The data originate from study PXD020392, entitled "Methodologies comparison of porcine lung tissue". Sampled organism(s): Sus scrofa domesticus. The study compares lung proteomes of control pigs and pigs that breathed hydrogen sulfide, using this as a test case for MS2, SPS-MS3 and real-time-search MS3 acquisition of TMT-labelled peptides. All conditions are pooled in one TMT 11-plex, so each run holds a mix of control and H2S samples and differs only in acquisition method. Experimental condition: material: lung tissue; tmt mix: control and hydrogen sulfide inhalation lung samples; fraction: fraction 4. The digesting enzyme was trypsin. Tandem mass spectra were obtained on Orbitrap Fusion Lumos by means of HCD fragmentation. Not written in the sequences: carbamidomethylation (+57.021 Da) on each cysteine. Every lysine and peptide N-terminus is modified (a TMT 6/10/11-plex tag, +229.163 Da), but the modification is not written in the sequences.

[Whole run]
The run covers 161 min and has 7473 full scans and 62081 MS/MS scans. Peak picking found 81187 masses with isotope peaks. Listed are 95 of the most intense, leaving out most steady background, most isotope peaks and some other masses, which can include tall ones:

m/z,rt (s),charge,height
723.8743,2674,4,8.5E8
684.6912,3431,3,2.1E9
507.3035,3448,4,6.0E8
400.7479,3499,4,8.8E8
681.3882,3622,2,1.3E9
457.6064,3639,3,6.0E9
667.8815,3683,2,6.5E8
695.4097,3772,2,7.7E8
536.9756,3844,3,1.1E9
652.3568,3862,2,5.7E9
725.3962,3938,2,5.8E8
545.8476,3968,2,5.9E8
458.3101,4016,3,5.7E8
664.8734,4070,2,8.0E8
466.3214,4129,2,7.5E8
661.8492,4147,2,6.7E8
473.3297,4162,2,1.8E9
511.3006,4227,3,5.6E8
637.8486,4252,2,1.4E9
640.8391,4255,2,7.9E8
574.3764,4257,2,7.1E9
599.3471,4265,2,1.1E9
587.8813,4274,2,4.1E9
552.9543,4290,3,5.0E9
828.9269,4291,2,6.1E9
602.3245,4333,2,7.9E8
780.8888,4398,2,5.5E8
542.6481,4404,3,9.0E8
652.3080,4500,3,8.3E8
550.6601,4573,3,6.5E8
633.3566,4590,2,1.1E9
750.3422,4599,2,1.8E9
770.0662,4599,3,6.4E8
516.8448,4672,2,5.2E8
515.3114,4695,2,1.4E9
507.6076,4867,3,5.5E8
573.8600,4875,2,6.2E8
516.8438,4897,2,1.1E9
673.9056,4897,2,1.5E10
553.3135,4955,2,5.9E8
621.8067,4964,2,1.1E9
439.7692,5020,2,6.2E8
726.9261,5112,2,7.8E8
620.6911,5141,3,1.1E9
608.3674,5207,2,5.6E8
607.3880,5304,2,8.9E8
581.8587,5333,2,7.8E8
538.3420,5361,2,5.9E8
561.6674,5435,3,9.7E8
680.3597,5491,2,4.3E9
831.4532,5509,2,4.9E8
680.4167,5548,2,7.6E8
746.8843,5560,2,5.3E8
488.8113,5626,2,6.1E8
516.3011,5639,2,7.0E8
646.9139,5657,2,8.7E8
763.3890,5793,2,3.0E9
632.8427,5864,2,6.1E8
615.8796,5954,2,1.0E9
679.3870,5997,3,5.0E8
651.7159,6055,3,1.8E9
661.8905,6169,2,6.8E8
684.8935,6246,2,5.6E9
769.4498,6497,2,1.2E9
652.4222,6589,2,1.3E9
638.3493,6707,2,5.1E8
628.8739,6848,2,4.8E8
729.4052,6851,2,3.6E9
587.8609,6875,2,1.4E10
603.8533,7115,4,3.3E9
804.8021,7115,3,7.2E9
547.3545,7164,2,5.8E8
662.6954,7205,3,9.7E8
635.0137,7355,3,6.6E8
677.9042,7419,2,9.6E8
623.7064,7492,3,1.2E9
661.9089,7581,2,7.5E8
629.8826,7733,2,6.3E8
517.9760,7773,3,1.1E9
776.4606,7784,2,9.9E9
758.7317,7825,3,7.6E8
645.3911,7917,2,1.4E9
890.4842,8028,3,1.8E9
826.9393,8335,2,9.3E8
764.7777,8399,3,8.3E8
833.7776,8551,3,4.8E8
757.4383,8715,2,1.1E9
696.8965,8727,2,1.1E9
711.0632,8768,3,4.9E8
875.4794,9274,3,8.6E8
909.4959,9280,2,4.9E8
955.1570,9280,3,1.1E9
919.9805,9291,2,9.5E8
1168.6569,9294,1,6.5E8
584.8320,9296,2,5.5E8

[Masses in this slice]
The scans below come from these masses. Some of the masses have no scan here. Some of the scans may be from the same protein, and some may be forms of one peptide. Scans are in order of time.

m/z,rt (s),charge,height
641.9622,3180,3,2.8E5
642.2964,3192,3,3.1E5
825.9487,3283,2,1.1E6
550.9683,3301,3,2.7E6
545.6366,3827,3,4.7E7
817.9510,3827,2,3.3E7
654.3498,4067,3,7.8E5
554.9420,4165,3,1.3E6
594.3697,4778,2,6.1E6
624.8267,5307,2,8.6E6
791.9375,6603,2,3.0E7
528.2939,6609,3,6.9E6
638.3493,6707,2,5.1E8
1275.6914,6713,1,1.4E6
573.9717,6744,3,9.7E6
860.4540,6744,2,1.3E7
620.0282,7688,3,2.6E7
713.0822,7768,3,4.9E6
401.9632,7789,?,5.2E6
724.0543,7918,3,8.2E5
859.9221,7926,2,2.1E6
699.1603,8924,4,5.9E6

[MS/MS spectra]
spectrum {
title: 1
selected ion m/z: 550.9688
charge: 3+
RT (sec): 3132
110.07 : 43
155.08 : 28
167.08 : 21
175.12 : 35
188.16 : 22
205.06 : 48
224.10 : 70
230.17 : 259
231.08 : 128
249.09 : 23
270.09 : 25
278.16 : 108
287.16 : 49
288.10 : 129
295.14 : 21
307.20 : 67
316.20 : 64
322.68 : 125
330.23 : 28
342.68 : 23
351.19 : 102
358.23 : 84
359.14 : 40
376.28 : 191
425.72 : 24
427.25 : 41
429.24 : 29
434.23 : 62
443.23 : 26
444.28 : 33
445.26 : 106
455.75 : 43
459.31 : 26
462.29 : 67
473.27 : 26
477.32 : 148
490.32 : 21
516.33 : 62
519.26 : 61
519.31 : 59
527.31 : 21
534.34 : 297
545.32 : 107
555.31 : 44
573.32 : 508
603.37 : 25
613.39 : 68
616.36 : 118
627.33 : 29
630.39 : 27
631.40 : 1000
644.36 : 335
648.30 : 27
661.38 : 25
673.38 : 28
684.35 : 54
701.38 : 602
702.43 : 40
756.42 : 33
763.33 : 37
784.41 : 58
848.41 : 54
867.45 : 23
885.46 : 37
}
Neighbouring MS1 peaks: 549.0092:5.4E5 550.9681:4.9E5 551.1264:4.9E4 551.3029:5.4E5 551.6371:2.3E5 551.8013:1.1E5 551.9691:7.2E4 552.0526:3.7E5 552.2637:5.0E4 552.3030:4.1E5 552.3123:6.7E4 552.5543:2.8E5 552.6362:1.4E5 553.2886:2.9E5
Labelled peaks:
376.28: y1 +K
477.32: y2 +T
534.34: y3 +G
631.40: y4 +P
316.20: y4++
702.43: y5 +A
358.23: b2 +GA
445.26: b3 +S
573.32: b4 +Q
644.36: b5 +A
701.38: b6 +G
848.41: b7 +M(+15.99)
459.31: y2-H2O
516.33: y3-H2O
613.39: y4-H2O
307.20: y4-H2O++
427.25: b3-H2O
555.31: b4-H2O
627.33: b5-NH3
684.35: b6-NH3
784.41: b7-CH4SO
885.46: b8-CH4SO
330.23: a2
545.32: a4
616.36: a5
673.38: a6
155.08: int PG
205.06: int GM(+15.99)
231.08: int M(+15.99)T-H2O
249.09: int M(+15.99)T
230.17: intact tag
Peptide: GASQAGM(+15.99)TAPGTK
Assignment confidence: 99%

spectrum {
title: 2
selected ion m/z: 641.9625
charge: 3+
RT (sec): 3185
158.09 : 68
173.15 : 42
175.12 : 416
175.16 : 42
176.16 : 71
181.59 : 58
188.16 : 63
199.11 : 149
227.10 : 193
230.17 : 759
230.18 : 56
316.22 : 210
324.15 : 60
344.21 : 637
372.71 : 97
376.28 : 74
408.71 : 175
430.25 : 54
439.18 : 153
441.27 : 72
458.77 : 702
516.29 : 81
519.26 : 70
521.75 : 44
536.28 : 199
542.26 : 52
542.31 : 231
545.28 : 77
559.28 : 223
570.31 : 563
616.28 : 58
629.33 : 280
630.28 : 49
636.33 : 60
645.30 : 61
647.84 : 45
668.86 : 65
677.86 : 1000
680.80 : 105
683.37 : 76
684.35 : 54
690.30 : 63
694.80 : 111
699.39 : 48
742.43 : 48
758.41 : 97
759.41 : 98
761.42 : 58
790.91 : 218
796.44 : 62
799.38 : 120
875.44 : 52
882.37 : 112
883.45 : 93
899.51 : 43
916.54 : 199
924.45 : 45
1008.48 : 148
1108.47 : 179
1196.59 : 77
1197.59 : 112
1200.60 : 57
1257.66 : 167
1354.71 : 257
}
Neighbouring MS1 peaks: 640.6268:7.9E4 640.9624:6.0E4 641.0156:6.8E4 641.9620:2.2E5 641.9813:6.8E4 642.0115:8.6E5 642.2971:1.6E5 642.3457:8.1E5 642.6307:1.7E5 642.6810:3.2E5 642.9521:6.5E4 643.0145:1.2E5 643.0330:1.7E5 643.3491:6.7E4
Labelled peaks:
175.12: y1 +R
536.28: y4 +PYT
882.37: y7 +GCE
1108.47: y9 +PE
690.30: y11++ +RD
430.25: b2 +AE
545.28: b3 +D
408.71: b5++ +RD
521.75: b7++ +PE
630.28: b9++ +GC
694.80: b10++ +E
158.09: y1-NH3
519.26: y4-NH3
684.35: b4-NH3
799.38: b5-NH3
230.17: intact tag
Peptide: AEDRDPEGCEPYTR
Assignment confidence: 99%
Probable second peptide in the scan: NPEPPEDKPASER/3 at m/z 642.01, with b2 441.27, y5 559.28, b3 570.31, y6 916.54, b7 1008.48, y9 1257.66, y10 1354.71

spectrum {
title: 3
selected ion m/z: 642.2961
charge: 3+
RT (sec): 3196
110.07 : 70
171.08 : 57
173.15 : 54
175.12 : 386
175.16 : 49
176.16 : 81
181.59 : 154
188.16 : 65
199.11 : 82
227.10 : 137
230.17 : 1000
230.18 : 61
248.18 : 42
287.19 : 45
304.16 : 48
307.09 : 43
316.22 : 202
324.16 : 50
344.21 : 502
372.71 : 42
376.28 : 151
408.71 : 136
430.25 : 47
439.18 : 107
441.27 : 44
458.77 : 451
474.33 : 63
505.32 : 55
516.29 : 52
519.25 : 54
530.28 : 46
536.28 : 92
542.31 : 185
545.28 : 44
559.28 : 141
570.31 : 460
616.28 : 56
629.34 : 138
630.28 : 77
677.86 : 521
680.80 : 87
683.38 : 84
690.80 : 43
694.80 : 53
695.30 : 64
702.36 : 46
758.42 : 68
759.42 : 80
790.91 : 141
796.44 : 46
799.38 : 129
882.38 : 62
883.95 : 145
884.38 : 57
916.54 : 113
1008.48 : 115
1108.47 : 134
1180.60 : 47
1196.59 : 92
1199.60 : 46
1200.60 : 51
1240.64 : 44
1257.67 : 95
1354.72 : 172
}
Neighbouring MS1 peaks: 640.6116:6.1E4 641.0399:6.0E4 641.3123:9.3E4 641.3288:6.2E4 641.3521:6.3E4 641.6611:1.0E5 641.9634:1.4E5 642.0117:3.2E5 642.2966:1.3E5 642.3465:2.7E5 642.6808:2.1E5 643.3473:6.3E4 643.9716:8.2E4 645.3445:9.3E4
Labelled peaks:
175.12: y1 +R
536.28: y4 +PYT
882.38: y7 +GCE
1108.47: y9 +PE
430.25: b2 +AE
545.28: b3 +D
408.71: b5++ +RD
630.28: b9++
694.80: b10++ +E
519.25: y4-NH3
799.38: b5-NH3
230.17: intact tag
695.30: b10++ 13C
Peptide: AEDRDPEGCEPYTR selected as M+1
Assignment confidence: 99%

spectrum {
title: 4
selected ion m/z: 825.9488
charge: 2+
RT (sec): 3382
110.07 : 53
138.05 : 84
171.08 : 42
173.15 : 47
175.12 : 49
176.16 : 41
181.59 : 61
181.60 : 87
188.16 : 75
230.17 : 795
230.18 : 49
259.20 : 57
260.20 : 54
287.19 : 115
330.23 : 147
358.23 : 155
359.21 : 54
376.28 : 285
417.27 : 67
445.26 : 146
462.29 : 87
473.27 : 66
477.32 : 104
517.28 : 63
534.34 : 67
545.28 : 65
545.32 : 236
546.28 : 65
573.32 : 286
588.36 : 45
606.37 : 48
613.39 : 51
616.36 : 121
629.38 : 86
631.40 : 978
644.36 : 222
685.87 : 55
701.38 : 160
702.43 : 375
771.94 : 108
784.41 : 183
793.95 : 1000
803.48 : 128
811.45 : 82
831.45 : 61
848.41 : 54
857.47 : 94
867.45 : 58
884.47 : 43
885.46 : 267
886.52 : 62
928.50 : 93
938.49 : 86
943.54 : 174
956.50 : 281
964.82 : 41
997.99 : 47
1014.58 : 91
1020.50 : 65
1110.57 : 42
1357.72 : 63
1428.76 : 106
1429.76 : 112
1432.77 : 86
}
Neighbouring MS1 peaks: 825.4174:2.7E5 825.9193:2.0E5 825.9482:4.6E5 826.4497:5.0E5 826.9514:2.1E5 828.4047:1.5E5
The same neutral mass as scan 1, in a different charge state, but 4 min later. Shared peaks include scan 1's b5, b6, b7, y1, y2, y3, y4 and y5.
Labelled peaks:
376.28: y1 +K
477.32: y2 +T
534.34: y3 +G
631.40: y4 +P
702.43: y5 +A
803.48: y6 +T
287.19: b1 +G
358.23: b2 +A
445.26: b3 +S
573.32: b4 +Q
644.36: b5 +A
701.38: b6 +G
848.41: b7 +M(+15.99)
1020.50: b9 +TA
613.39: y4-H2O
886.52: y7-CH4SO
943.54: y8-CH4SO
1014.58: y9-CH4SO
784.41: b7-CH4SO
885.46: b8-CH4SO
956.50: b9-CH4SO
1110.57: b11-CH4SO
259.20: a1
330.23: a2
417.27: a3
545.32: a4
616.36: a5
793.95: precursor-CH4SO++
230.17: intact tag
Peptide: GASQAGM(+15.99)TAPGTK
Assignment confidence: 99%

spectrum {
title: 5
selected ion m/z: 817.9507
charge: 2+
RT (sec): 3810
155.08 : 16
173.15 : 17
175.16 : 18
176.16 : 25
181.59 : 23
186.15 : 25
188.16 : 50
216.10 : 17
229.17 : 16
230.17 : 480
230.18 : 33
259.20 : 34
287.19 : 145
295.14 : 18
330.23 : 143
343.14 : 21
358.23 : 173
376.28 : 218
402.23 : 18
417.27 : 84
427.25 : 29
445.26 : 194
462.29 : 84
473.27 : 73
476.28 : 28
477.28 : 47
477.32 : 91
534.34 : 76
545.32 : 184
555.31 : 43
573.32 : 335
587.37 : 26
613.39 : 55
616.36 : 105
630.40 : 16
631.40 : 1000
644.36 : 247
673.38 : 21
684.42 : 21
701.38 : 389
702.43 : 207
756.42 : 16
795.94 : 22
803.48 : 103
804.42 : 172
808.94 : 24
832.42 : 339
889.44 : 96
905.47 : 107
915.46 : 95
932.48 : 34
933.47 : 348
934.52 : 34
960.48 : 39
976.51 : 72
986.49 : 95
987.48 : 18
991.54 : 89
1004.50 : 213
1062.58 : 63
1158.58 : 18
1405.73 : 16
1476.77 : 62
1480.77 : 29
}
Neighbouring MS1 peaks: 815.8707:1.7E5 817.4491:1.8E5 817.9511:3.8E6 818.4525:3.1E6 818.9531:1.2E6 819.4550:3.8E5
Compared with scan 4, the neutral mass is about 16.00 Da lighter. Shared peaks include that scan's b5, b6, y1, y2, y3, y4, y5 and y6. Shifted by that mass: scan 4's b7 to 832.42, b9 to 1004.50.
Labelled peaks:
376.28: y1 +K
477.32: y2 +T
534.34: y3 +G
631.40: y4 +P
702.43: y5 +A
803.48: y6 +T
934.52: y7 +M
991.54: y8 +G
1062.58: y9 +A
287.19: b1 +G
358.23: b2 +A
445.26: b3 +S
573.32: b4 +Q
644.36: b5 +A
701.38: b6 +G
832.42: b7 +M
933.47: b8 +T
1004.50: b9 +A
1158.58: b11 +PG
613.39: y4-H2O
684.42: y5-H2O
427.25: b3-H2O
555.31: b4-H2O
915.46: b8-H2O
986.49: b9-H2O
987.48: b9-NH3
259.20: a1
330.23: a2
417.27: a3
545.32: a4
616.36: a5
673.38: a6
804.42: a7
905.47: a8
976.51: a9
808.94: precursor-H2O++
155.08: int PG
216.10: int SQ
230.17: intact tag
Peptide: GASQAGMTAPGTK
Assignment confidence: 99%

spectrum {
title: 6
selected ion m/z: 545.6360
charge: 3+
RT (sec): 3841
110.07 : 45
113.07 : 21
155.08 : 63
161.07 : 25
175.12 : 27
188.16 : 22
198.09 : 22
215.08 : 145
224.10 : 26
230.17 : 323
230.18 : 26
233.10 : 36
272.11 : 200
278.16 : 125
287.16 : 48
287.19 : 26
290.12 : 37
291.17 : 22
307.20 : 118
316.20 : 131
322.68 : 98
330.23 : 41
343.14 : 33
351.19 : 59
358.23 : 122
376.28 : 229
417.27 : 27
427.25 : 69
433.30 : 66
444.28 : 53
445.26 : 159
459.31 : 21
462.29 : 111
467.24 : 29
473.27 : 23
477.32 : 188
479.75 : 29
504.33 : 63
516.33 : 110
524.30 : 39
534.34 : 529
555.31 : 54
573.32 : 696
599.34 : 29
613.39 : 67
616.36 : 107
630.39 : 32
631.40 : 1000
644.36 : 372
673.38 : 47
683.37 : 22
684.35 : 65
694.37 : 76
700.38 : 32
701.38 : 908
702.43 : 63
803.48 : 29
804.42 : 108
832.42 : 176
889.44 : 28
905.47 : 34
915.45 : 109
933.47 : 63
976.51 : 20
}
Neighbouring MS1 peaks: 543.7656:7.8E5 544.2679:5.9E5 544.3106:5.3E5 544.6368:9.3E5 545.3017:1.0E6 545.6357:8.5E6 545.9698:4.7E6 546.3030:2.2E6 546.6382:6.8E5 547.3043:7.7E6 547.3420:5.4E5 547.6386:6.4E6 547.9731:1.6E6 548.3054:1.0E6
Same neutral mass as scan 5, in a different charge state. Shared peaks include that scan's b7, b8, y1, y2, y3, y4, y5 and y6.
Labelled peaks:
376.28: y1 +K
477.32: y2 +T
534.34: y3 +G
631.40: y4 +P
316.20: y4++
702.43: y5 +A
803.48: y6 +T
287.19: b1 +G
358.23: b2 +A
445.26: b3 +S
573.32: b4 +Q
644.36: b5 +A
701.38: b6 +G
832.42: b7 +M
933.47: b8 +T
459.31: y2-H2O
516.33: y3-H2O
613.39: y4-H2O
307.20: y4-H2O++
427.25: b3-H2O
555.31: b4-H2O
683.37: b6-H2O
684.35: b6-NH3
915.45: b8-H2O
330.23: a2
417.27: a3
616.36: a5
673.38: a6
804.42: a7
905.47: a8
155.08: int PG
215.08: int MT-H2O
233.10: int MT
272.11: int GMT-H2O
290.12: int GMT
230.17: intact tag
Peptide: GASQAGMTAPGTK
Assignment confidence: 99%

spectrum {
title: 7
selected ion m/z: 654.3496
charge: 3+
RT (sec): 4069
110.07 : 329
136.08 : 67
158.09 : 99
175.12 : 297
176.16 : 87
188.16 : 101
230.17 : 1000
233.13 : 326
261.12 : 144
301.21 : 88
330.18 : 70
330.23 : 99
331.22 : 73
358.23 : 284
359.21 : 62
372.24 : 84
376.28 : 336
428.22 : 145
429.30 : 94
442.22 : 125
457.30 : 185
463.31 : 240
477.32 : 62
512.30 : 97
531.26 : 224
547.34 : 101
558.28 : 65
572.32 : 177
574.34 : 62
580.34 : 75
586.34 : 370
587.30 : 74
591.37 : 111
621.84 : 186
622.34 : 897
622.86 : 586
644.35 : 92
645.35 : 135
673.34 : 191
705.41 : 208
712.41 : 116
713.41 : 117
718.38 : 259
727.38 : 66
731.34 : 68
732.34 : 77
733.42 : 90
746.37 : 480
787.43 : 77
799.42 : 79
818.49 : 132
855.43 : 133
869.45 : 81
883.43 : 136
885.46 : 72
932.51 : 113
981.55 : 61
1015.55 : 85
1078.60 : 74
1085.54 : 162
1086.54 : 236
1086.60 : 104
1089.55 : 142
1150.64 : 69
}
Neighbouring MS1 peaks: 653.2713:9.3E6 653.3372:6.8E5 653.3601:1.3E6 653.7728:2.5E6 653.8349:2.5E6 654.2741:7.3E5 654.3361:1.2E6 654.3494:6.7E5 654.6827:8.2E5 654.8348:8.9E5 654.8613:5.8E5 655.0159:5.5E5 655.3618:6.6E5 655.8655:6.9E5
Labelled peaks:
376.28: y1 +K
463.31: y2 +S
591.37: y3 +Q
705.41: y4 +N
818.49: y5 +L
981.55: y6 +Y
1078.60: y7 +P
358.23: b1 +Q
457.30: b2 +V
586.34: b3 +E
746.37: b4 +C
883.43: b5 +H
442.22: b5++
574.34: y3-NH3
330.23: a1
429.30: a2
718.38: a4
855.43: a5
110.07: H immonium
136.08: Y immonium
230.17: intact tag
Peptide: QVECHPYLNQSK
Assignment confidence: 99%

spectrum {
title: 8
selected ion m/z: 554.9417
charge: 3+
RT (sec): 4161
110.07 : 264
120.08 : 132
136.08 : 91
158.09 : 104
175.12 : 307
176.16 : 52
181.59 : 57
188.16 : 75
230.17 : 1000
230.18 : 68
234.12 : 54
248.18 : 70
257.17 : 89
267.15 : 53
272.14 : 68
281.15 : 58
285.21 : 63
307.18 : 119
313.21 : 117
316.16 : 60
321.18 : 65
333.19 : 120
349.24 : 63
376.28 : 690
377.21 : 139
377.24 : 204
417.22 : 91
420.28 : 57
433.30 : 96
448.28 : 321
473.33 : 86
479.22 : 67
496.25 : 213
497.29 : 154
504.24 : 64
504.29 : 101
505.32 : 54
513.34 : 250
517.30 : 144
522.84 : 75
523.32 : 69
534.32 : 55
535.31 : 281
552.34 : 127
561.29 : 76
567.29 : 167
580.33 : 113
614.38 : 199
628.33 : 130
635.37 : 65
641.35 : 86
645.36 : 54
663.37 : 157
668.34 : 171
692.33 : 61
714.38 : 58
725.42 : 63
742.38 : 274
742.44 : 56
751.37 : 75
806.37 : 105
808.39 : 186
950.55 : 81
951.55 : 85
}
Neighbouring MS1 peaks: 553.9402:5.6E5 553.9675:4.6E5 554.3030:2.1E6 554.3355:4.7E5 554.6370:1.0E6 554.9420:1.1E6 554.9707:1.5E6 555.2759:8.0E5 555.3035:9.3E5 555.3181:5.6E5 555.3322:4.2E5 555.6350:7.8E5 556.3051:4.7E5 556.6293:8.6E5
Labelled peaks:
175.12: y1 +R
333.19: y3 +GT
496.25: y4 +Y
567.29: y5 +A
668.34: y6 +T
377.24: b1 +F
448.28: b2 +A
535.31: b3 +S
663.37: b4 +Q
158.09: y1-NH3
316.16: y3-NH3
479.22: y4-NH3
751.37: y7-CH4SO
808.39: y8-CH4SO
517.30: b3-H2O
645.36: b4-H2O
349.24: a1
420.28: a2
635.37: a4
120.08: F immonium
136.08: Y immonium
230.17: intact tag
Peptide: FASQQGM(+15.99)TAYGTR
Assignment confidence: 99%
Probable second peptide in the scan: M(+15.99)PSMNIQTHK/3 at m/z 554.30, with y1 376.28, y2 513.34, b3 561.29, y3 614.38, b4 692.33, y4 742.44, b5 806.37

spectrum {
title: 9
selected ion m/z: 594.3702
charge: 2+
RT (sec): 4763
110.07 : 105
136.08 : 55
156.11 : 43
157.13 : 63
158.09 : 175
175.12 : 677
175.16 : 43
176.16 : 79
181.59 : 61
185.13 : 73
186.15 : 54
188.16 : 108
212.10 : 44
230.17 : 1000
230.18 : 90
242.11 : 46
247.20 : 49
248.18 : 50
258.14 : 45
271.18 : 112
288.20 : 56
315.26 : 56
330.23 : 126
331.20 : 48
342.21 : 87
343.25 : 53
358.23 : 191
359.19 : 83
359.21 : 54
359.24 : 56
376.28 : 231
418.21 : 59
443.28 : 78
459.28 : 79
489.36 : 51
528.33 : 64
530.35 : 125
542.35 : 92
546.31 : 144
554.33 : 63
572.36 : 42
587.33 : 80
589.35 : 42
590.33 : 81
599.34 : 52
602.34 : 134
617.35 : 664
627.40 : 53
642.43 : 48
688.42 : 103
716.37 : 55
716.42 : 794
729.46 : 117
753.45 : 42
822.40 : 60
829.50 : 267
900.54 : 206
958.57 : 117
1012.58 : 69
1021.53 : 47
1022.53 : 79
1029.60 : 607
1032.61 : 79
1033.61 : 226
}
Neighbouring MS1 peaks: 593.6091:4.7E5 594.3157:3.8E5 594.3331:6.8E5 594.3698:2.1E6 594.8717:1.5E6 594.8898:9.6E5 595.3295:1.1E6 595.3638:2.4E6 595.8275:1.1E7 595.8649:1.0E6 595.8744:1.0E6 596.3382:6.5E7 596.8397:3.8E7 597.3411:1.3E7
Labelled peaks:
175.12: y1 +R
288.20: y2 +L
359.24: y3 +A
642.43: y6 +AVI
729.46: y7 +S
358.23: b1 +Q
459.28: b2 +T
546.31: b3 +S
617.35: b4 +A
716.42: b5 +V
829.50: b6 +I
900.54: b7 +A
158.09: y1-NH3
271.18: y2-NH3
342.21: y3-NH3
599.34: b4-H2O
330.23: a1
589.35: a4
688.42: a5
157.13: int IA-CO
185.13: int IA
258.14: int SAV
359.19: int TSAV
230.17: intact tag
Peptide: QTSAVIALR
Assignment confidence: 99%

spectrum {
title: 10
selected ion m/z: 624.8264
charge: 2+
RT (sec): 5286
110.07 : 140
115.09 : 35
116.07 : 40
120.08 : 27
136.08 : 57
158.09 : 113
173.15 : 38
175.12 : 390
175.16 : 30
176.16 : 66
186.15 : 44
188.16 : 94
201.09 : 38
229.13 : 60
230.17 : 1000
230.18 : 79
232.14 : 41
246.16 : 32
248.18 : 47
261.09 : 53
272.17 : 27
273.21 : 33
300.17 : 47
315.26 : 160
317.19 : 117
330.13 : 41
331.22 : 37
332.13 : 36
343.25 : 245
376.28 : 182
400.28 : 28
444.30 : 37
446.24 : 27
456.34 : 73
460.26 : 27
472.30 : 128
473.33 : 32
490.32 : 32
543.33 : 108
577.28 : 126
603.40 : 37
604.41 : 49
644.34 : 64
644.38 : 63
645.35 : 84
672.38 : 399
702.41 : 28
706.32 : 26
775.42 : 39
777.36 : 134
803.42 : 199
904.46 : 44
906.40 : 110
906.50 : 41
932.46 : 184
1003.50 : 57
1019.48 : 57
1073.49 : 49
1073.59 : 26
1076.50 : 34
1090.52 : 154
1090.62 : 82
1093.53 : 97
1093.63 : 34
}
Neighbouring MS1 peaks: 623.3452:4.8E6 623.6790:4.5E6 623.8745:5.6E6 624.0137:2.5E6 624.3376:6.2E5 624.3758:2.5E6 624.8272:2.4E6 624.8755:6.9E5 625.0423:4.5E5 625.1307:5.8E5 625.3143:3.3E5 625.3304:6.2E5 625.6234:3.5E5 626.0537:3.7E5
Labelled peaks:
175.12: y1 +R
246.16: y2 +A
317.19: y3 +A
446.24: y4 +E
577.28: y5 +M
706.32: y6 +E
777.36: y7 +A
906.40: y8 +E
343.25: b1 +L
472.30: b2 +E
543.33: b3 +A
672.38: b4 +E
803.42: b5 +M
932.46: b6 +E
1003.50: b7 +A
158.09: y1-NH3
229.13: y2-NH3
300.17: y3-NH3
315.26: a1
444.30: a2
644.38: a4
775.42: a5
904.46: a6
201.09: int EA
261.09: int EM
330.13: int EAE
332.13: int AEM
230.17: intact tag
Peptide: LEAEMEAAR
Assignment confidence: 99%

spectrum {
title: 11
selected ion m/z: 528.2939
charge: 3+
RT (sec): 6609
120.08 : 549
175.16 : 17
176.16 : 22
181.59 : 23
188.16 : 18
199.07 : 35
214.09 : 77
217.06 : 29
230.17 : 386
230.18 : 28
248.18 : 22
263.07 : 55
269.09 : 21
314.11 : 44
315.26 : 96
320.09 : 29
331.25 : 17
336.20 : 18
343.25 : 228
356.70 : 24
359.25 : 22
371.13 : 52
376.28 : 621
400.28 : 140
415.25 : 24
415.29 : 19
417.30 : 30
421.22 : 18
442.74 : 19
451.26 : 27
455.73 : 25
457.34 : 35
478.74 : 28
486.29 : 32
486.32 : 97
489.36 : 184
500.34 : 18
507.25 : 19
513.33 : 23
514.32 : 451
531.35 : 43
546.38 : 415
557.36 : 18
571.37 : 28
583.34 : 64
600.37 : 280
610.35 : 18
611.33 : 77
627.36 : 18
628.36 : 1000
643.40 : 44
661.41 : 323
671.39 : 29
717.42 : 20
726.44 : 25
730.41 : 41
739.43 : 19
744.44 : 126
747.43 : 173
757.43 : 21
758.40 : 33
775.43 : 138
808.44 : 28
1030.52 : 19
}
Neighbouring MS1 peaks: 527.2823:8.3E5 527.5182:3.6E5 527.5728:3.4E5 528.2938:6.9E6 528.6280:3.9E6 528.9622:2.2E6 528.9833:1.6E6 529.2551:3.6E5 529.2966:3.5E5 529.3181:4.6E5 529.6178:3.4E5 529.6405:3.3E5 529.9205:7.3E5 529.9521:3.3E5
Labelled peaks:
376.28: y1 +K
489.36: y2 +L
546.38: y3 +G
661.41: y4 +D
808.44: y5 +M(+15.99)
343.25: b1 +I
400.28: b2 +G
514.32: b3 +N
628.36: b4 +N
775.43: b5 +F
359.25: y1-NH3
643.40: y4-H2O
744.44: y5-CH4SO
610.35: b4-H2O
611.33: b4-NH3
758.40: b5-NH3
1030.52: b8-CH4SO
315.26: a1
486.32: a3
600.37: a4
747.43: a5
263.07: int M(+15.99)D
320.09: int M(+15.99)DG
120.08: F immonium
230.17: intact tag
Peptide: IGNNFM(+15.99)DGLK
Assignment confidence: 99%

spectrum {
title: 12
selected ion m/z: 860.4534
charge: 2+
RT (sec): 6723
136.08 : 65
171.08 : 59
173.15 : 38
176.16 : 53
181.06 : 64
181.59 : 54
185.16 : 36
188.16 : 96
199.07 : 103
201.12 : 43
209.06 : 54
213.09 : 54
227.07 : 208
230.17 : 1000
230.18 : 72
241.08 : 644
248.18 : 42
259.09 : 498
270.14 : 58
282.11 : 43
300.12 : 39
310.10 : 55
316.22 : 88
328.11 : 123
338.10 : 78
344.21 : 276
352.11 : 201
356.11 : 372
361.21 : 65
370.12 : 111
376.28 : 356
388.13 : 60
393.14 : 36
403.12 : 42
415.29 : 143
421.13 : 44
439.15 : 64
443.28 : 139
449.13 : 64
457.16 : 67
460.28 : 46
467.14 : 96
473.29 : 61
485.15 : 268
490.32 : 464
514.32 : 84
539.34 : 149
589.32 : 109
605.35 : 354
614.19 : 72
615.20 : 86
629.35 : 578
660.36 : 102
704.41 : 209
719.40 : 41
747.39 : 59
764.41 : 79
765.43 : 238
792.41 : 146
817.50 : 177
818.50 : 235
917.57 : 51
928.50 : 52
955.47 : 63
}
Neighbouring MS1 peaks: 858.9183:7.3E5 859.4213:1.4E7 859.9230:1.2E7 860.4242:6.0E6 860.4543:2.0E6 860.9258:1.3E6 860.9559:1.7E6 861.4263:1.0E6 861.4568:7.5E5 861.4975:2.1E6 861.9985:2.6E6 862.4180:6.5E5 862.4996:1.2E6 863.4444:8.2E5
Labelled peaks:
376.28: y1 +K
539.34: y2 +Y
765.43: y4 +PE
928.50: y5 +Y
344.21: b1 +N
443.28: b2 +V
514.32: b3 +A
629.35: b4 +D
792.41: b5 +Y
955.47: b6 +Y
316.22: a1
415.29: a2
764.41: a5
136.08: Y immonium
230.17: intact tag
Peptide: NVADYYPEYK
Assignment confidence: 99%

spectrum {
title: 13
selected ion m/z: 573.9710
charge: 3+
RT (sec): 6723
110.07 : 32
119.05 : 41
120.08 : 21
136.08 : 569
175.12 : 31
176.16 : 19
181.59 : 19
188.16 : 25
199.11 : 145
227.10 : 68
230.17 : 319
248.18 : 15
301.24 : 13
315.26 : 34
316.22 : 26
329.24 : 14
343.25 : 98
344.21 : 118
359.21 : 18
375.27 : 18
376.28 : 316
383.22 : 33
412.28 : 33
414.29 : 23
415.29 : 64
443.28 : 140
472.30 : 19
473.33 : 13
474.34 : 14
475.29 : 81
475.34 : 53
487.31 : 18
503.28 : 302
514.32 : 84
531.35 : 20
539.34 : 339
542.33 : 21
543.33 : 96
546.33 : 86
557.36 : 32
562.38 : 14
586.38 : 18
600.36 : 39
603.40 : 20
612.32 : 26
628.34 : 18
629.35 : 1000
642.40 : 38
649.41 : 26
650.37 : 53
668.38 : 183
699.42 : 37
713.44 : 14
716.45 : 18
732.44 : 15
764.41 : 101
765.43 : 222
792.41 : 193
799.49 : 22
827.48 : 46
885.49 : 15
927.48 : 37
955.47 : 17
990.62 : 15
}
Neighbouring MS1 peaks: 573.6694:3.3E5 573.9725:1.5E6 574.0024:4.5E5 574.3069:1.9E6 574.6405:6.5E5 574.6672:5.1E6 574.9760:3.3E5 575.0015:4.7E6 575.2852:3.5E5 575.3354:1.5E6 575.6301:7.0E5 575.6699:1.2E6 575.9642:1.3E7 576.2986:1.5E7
The same neutral mass as scan 12, at another charge and at about the same time. The peaks in common include that scan's b2, b3, b4, b5, b6, y1, y2 and y4.
Labelled peaks:
376.28: y1 +K
539.34: y2 +Y
668.38: y3 +E
765.43: y4 +P
383.22: y4++
344.21: b1 +N
443.28: b2 +V
514.32: b3 +A
629.35: b4 +D
792.41: b5 +Y
955.47: b6 +Y
650.37: y3-H2O
612.32: b4-NH3
316.22: a1
415.29: a2
764.41: a5
927.48: a6
199.11: int PE-CO
227.10: int PE
136.08: Y immonium
230.17: intact tag
Peptide: NVADYYPEYK
Assignment confidence: 99%
Probable second peptide in the scan: LAEVGQYEQVK/3 at m/z 574.67, with b2 414.29, y2 475.34, b3 543.33, y3 603.40, b4 642.40, b5 699.42, y4 732.44, b6 827.48

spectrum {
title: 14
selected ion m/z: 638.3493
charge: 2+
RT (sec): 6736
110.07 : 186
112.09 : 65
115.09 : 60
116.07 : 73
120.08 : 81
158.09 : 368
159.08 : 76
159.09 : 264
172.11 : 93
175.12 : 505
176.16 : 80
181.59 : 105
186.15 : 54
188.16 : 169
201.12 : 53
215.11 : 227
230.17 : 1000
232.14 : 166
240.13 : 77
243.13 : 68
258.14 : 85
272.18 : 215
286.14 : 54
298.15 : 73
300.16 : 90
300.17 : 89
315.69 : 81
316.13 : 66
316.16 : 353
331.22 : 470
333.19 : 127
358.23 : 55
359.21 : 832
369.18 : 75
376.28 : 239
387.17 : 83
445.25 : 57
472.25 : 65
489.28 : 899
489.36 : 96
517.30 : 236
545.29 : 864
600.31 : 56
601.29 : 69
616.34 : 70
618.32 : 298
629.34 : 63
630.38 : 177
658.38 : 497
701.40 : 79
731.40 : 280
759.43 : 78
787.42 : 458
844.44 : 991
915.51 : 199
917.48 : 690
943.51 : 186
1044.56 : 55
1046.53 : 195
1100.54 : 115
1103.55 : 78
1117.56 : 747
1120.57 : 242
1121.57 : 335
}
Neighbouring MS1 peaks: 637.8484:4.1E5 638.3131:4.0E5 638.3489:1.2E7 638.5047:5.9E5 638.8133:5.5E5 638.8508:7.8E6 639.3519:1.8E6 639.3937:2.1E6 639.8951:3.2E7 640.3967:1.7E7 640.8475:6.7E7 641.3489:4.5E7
Labelled peaks:
175.12: y1 +R
232.14: y2 +G
333.19: y3 +T
489.28: y5 +GV
618.32: y6 +E
731.40: y7 +I
917.48: y8 +W
359.21: b1 +E
545.29: b2 +W
658.38: b3 +I
787.42: b4 +E
844.44: b5 +G
943.51: b6 +V
1044.56: b7 +T
158.09: y1-NH3
215.11: y2-NH3
316.16: y3-NH3
472.25: y5-NH3
600.31: y6-H2O
601.29: y6-NH3
331.22: a1
517.30: a2
630.38: a3
759.43: a4
915.51: a6
629.34: precursor-H2O++
159.08: int TG
201.12: int VT
240.13: int GVT-H2O
243.13: int IE
258.14: int GVT
272.18: int WI-CO
286.14: int EGV
300.16: int IEG
300.17: int WI
112.09: R-NH3 immonium
159.09: W immonium
230.17: intact tag
Peptide: EWIEGVTGR
Assignment confidence: 99%

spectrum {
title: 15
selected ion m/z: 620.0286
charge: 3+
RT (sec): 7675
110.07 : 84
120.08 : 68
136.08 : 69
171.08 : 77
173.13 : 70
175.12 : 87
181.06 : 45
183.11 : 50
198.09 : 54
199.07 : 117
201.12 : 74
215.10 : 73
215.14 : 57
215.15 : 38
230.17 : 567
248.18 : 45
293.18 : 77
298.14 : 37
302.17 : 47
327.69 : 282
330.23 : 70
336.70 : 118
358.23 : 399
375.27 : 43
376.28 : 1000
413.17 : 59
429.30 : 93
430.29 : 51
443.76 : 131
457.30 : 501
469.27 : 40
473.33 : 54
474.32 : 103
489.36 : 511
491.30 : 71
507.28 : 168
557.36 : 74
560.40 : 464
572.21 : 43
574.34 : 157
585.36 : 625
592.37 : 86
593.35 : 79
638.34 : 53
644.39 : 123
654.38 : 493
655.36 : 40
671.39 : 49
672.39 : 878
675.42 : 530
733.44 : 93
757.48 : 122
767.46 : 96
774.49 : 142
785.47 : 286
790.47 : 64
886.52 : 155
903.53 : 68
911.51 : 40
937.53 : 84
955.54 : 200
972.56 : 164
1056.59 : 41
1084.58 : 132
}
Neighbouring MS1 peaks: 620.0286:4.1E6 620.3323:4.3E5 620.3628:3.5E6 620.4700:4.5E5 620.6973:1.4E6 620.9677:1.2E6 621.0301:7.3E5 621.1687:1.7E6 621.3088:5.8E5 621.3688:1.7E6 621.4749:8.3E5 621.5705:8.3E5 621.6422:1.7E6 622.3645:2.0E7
Labelled peaks: -
Peptide: no peptide assigned

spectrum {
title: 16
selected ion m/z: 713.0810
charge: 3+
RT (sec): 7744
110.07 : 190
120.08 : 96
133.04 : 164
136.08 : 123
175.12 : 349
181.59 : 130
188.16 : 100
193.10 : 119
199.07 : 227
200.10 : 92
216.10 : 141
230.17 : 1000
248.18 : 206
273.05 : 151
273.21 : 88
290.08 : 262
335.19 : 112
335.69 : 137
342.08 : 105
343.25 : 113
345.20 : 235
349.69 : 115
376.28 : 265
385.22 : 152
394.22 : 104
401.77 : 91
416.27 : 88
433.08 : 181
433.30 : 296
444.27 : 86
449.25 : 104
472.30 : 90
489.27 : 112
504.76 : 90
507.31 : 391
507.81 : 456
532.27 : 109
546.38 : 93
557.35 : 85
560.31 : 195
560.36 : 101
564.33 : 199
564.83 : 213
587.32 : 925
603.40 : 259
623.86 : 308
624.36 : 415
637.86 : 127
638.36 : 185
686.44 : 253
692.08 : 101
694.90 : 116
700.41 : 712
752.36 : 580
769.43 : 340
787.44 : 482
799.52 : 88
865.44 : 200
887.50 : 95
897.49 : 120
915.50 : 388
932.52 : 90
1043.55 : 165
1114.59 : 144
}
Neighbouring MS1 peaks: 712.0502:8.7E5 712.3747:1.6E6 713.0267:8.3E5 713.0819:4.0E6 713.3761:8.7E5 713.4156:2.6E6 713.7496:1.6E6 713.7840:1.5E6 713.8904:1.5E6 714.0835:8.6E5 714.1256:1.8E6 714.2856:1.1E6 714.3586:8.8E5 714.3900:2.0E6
Labelled peaks:
376.28: y1 +K
433.30: y2 +G
546.38: y3 +L
603.40: y4 +G
345.20: b1 +D
444.27: b2 +V
507.31: b5++ +KPD
564.33: b6++ +N
637.86: b7++ +F
686.44: y5-CH4SO
799.52: y6-CH4SO
416.27: a2
120.08: F immonium
230.17: intact tag
507.81: b5++ 13C
564.83: b6++ 13C
638.36: b7++ 13C
Peptide: DVKPDNFLM(+15.99)GLGK
Assignment confidence: 99%

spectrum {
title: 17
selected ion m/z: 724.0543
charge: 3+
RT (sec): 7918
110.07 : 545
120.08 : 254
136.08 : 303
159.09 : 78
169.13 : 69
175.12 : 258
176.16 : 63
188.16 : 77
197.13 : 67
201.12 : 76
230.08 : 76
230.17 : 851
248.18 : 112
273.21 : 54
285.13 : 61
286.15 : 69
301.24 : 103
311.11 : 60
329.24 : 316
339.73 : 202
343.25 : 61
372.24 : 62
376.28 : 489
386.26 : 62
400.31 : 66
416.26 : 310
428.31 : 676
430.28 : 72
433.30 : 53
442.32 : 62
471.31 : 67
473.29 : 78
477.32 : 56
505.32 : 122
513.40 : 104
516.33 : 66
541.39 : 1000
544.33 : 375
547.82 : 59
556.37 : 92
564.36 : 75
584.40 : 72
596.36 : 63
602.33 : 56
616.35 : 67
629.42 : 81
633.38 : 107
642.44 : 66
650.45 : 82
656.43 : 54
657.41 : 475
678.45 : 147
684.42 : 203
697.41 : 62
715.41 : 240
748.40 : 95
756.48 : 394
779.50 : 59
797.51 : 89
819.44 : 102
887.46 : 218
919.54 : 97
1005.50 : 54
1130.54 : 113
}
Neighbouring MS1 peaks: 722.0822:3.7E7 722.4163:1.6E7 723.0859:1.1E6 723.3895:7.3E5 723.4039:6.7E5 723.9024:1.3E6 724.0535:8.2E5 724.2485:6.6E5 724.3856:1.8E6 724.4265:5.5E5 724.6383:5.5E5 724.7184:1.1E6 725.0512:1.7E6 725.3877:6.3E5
Labelled peaks:
376.28: y1 +K
505.32: y2 +E
633.38: y3 +Q
748.40: y4 +D
819.44: y5 +A
1005.50: y7 +DA
386.26: b2 +GV
473.29: b3 +S
544.33: b4 +A
657.41: b5 +I
756.48: b6 +V
919.54: b7 +Y
616.35: y3-NH3
516.33: a4
629.42: a5
136.08: Y immonium
230.17: intact tag
Peptide: GVSAIVYM(+15.99)VDAADQEK
Assignment confidence: 98%

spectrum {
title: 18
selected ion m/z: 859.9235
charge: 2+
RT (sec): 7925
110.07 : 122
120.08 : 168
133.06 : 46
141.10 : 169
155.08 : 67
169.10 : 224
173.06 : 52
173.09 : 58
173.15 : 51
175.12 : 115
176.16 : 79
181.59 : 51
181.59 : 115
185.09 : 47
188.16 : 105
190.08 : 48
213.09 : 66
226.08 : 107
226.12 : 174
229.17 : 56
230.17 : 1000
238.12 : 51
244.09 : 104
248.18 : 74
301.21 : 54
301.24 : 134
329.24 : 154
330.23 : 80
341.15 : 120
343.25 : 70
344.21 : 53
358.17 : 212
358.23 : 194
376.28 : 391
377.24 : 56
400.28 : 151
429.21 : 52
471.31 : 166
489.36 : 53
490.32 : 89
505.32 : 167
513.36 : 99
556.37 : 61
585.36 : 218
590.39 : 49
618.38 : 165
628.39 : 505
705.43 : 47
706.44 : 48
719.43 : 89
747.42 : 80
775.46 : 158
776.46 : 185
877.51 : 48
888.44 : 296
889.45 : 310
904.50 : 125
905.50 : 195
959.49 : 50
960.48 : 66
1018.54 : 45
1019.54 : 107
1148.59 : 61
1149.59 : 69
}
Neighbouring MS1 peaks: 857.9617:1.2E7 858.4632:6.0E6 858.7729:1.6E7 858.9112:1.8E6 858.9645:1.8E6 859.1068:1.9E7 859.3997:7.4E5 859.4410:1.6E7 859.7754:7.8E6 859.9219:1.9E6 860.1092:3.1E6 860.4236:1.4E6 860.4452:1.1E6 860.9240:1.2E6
Labelled peaks:
133.06: y1 +N
190.08: y2 +G
358.17: y4 +PA
429.21: y5 +A
358.23: b2 +GA
471.31: b3 +I
585.36: b4 +N
888.44: b7 +MGD
959.49: b8 +A
173.06: y2-NH3
244.09: y3-NH3
341.15: y4-NH3
330.23: a2
226.12: int PAG
120.08: F immonium
230.17: intact tag
889.45: b7 13C
Peptide: GAINMGDAFSPAPAGN
Assignment confidence: 99%

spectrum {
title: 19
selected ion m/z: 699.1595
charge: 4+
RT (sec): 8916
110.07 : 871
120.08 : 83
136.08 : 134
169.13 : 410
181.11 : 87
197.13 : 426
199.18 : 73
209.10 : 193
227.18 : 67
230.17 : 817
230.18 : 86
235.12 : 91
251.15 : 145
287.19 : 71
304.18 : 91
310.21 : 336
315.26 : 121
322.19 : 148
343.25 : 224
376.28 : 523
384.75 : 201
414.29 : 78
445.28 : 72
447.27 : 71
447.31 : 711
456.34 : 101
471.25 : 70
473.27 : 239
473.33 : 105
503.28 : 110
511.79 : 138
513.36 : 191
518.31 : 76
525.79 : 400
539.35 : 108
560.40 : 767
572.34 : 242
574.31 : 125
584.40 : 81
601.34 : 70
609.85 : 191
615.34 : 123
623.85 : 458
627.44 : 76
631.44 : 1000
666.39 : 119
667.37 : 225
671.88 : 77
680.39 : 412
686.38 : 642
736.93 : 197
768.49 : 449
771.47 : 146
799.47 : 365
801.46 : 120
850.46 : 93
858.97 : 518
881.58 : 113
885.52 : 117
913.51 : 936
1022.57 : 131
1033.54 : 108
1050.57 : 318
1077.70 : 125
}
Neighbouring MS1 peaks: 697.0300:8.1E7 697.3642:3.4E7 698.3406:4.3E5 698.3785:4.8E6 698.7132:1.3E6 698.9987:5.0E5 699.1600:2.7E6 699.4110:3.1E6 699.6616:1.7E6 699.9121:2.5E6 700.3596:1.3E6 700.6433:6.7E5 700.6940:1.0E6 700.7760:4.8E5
Labelled peaks:
376.28: y1 +K
447.31: y2 +A
560.40: y3 +I
631.44: y4 +A
768.49: y5 +H
384.75: y5++
881.58: y6 +L
1077.70: y8 +PV
539.35: y8++
287.19: b1 +G
473.27: b2 +W
572.34: b3 +V
686.38: b4 +N
799.47: b5 +L
913.51: b6 +N
1050.57: b7 +H
525.79: b7++
574.31: b8++ +P
623.85: b9++ +V
680.39: b10++ +L
736.93: b11++ +L
801.46: b12++ +E
858.97: b13++ +D
1033.54: b7-NH3
615.34: b9-NH3++
671.88: b10-NH3++
850.46: b13-NH3++
445.28: a2
771.47: a5
885.52: a6
1022.57: a7
169.13: int PV-CO
181.11: int HA-CO
197.13: int PV
199.18: int LL-CO
209.10: int HA
227.18: int LL
235.12: int HP
251.15: int LH
310.21: int PVL
322.19: int LHA
447.27: int HPVL
471.25: int LLED
518.31: int PVLHA
667.37: int PVLLED
110.07: H immonium
230.17: intact tag
Peptide: GWVNLNHPVLLEDPVLHAIAK
Assignment confidence: 99%

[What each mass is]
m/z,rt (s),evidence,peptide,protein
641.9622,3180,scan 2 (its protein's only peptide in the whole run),AEDRDPEGCEPYTR,E3 ubiquitin-protein ligase RNF149 isoform X2 (A0A480MJL3) (rests on one peptide)
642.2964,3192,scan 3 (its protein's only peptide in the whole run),AEDRDPEGCEPYTR selected as M+1,E3 ubiquitin-protein ligase RNF149 isoform X2 (A0A480MJL3) (rests on one peptide)
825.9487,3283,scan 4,GASQAGM(+15.99)TAPGTK,CNN1
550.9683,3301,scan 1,GASQAGM(+15.99)TAPGTK,CNN1
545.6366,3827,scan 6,GASQAGMTAPGTK,CNN1
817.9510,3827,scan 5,GASQAGMTAPGTK,CNN1
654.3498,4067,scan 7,QVECHPYLNQSK,Aldo-keto reductase family 1 member C1 (A0A480W2D6)
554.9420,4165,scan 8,FASQQGM(+15.99)TAYGTR,CNN1
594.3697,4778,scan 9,QTSAVIALR,Aldo-keto reductase family 1 member C1 (A0A480W2D6)
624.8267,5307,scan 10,LEAEMEAAR,PSPC1
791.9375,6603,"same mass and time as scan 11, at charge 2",IGNNFM(+15.99)DGLK,CNN1
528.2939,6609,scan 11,IGNNFM(+15.99)DGLK,CNN1
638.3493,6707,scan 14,EWIEGVTGR,CNN1
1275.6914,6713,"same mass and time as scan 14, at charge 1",EWIEGVTGR,CNN1
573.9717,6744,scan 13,NVADYYPEYK,ATP6V0D1
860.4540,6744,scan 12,NVADYYPEYK,ATP6V0D1
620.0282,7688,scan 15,unlabelled,-
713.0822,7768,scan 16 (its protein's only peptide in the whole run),DVKPDNFLM(+15.99)GLGK,CSNK1D (rests on one peptide)
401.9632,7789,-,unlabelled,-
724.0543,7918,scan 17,GVSAIVYM(+15.99)VDAADQEK,ADP-ribosylation factor-like protein 8A (A0A8D0QLU3)
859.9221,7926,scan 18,GAINMGDAFSPAPAGN,PSPC1
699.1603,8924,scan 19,GWVNLNHPVLLEDPVLHAIAK,Aldo-keto reductase family 1 member C1 (A0A480W2D6)

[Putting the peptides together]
- Scans 1, 4, 5, 6, 8, 11 and 14: 4 peptides of Calponin-1 (CNN1, Q08092). These scans cover residues 36-44, 46-55, 173-185 and 213-225 of its 297 residues.
- Scans 7, 9 and 19: 3 peptides of Aldo-keto reductase family 1 member C1 (A0A480W2D6). These scans cover residues 297-308, 333-353 and 357-365 of its 426 residues.
- Scans 10 and 18: 2 peptides of Paraspeckle component 1 (PSPC1, A0A286ZKW2). These scans cover residues 302-310 and 398-413 of its 521 residues.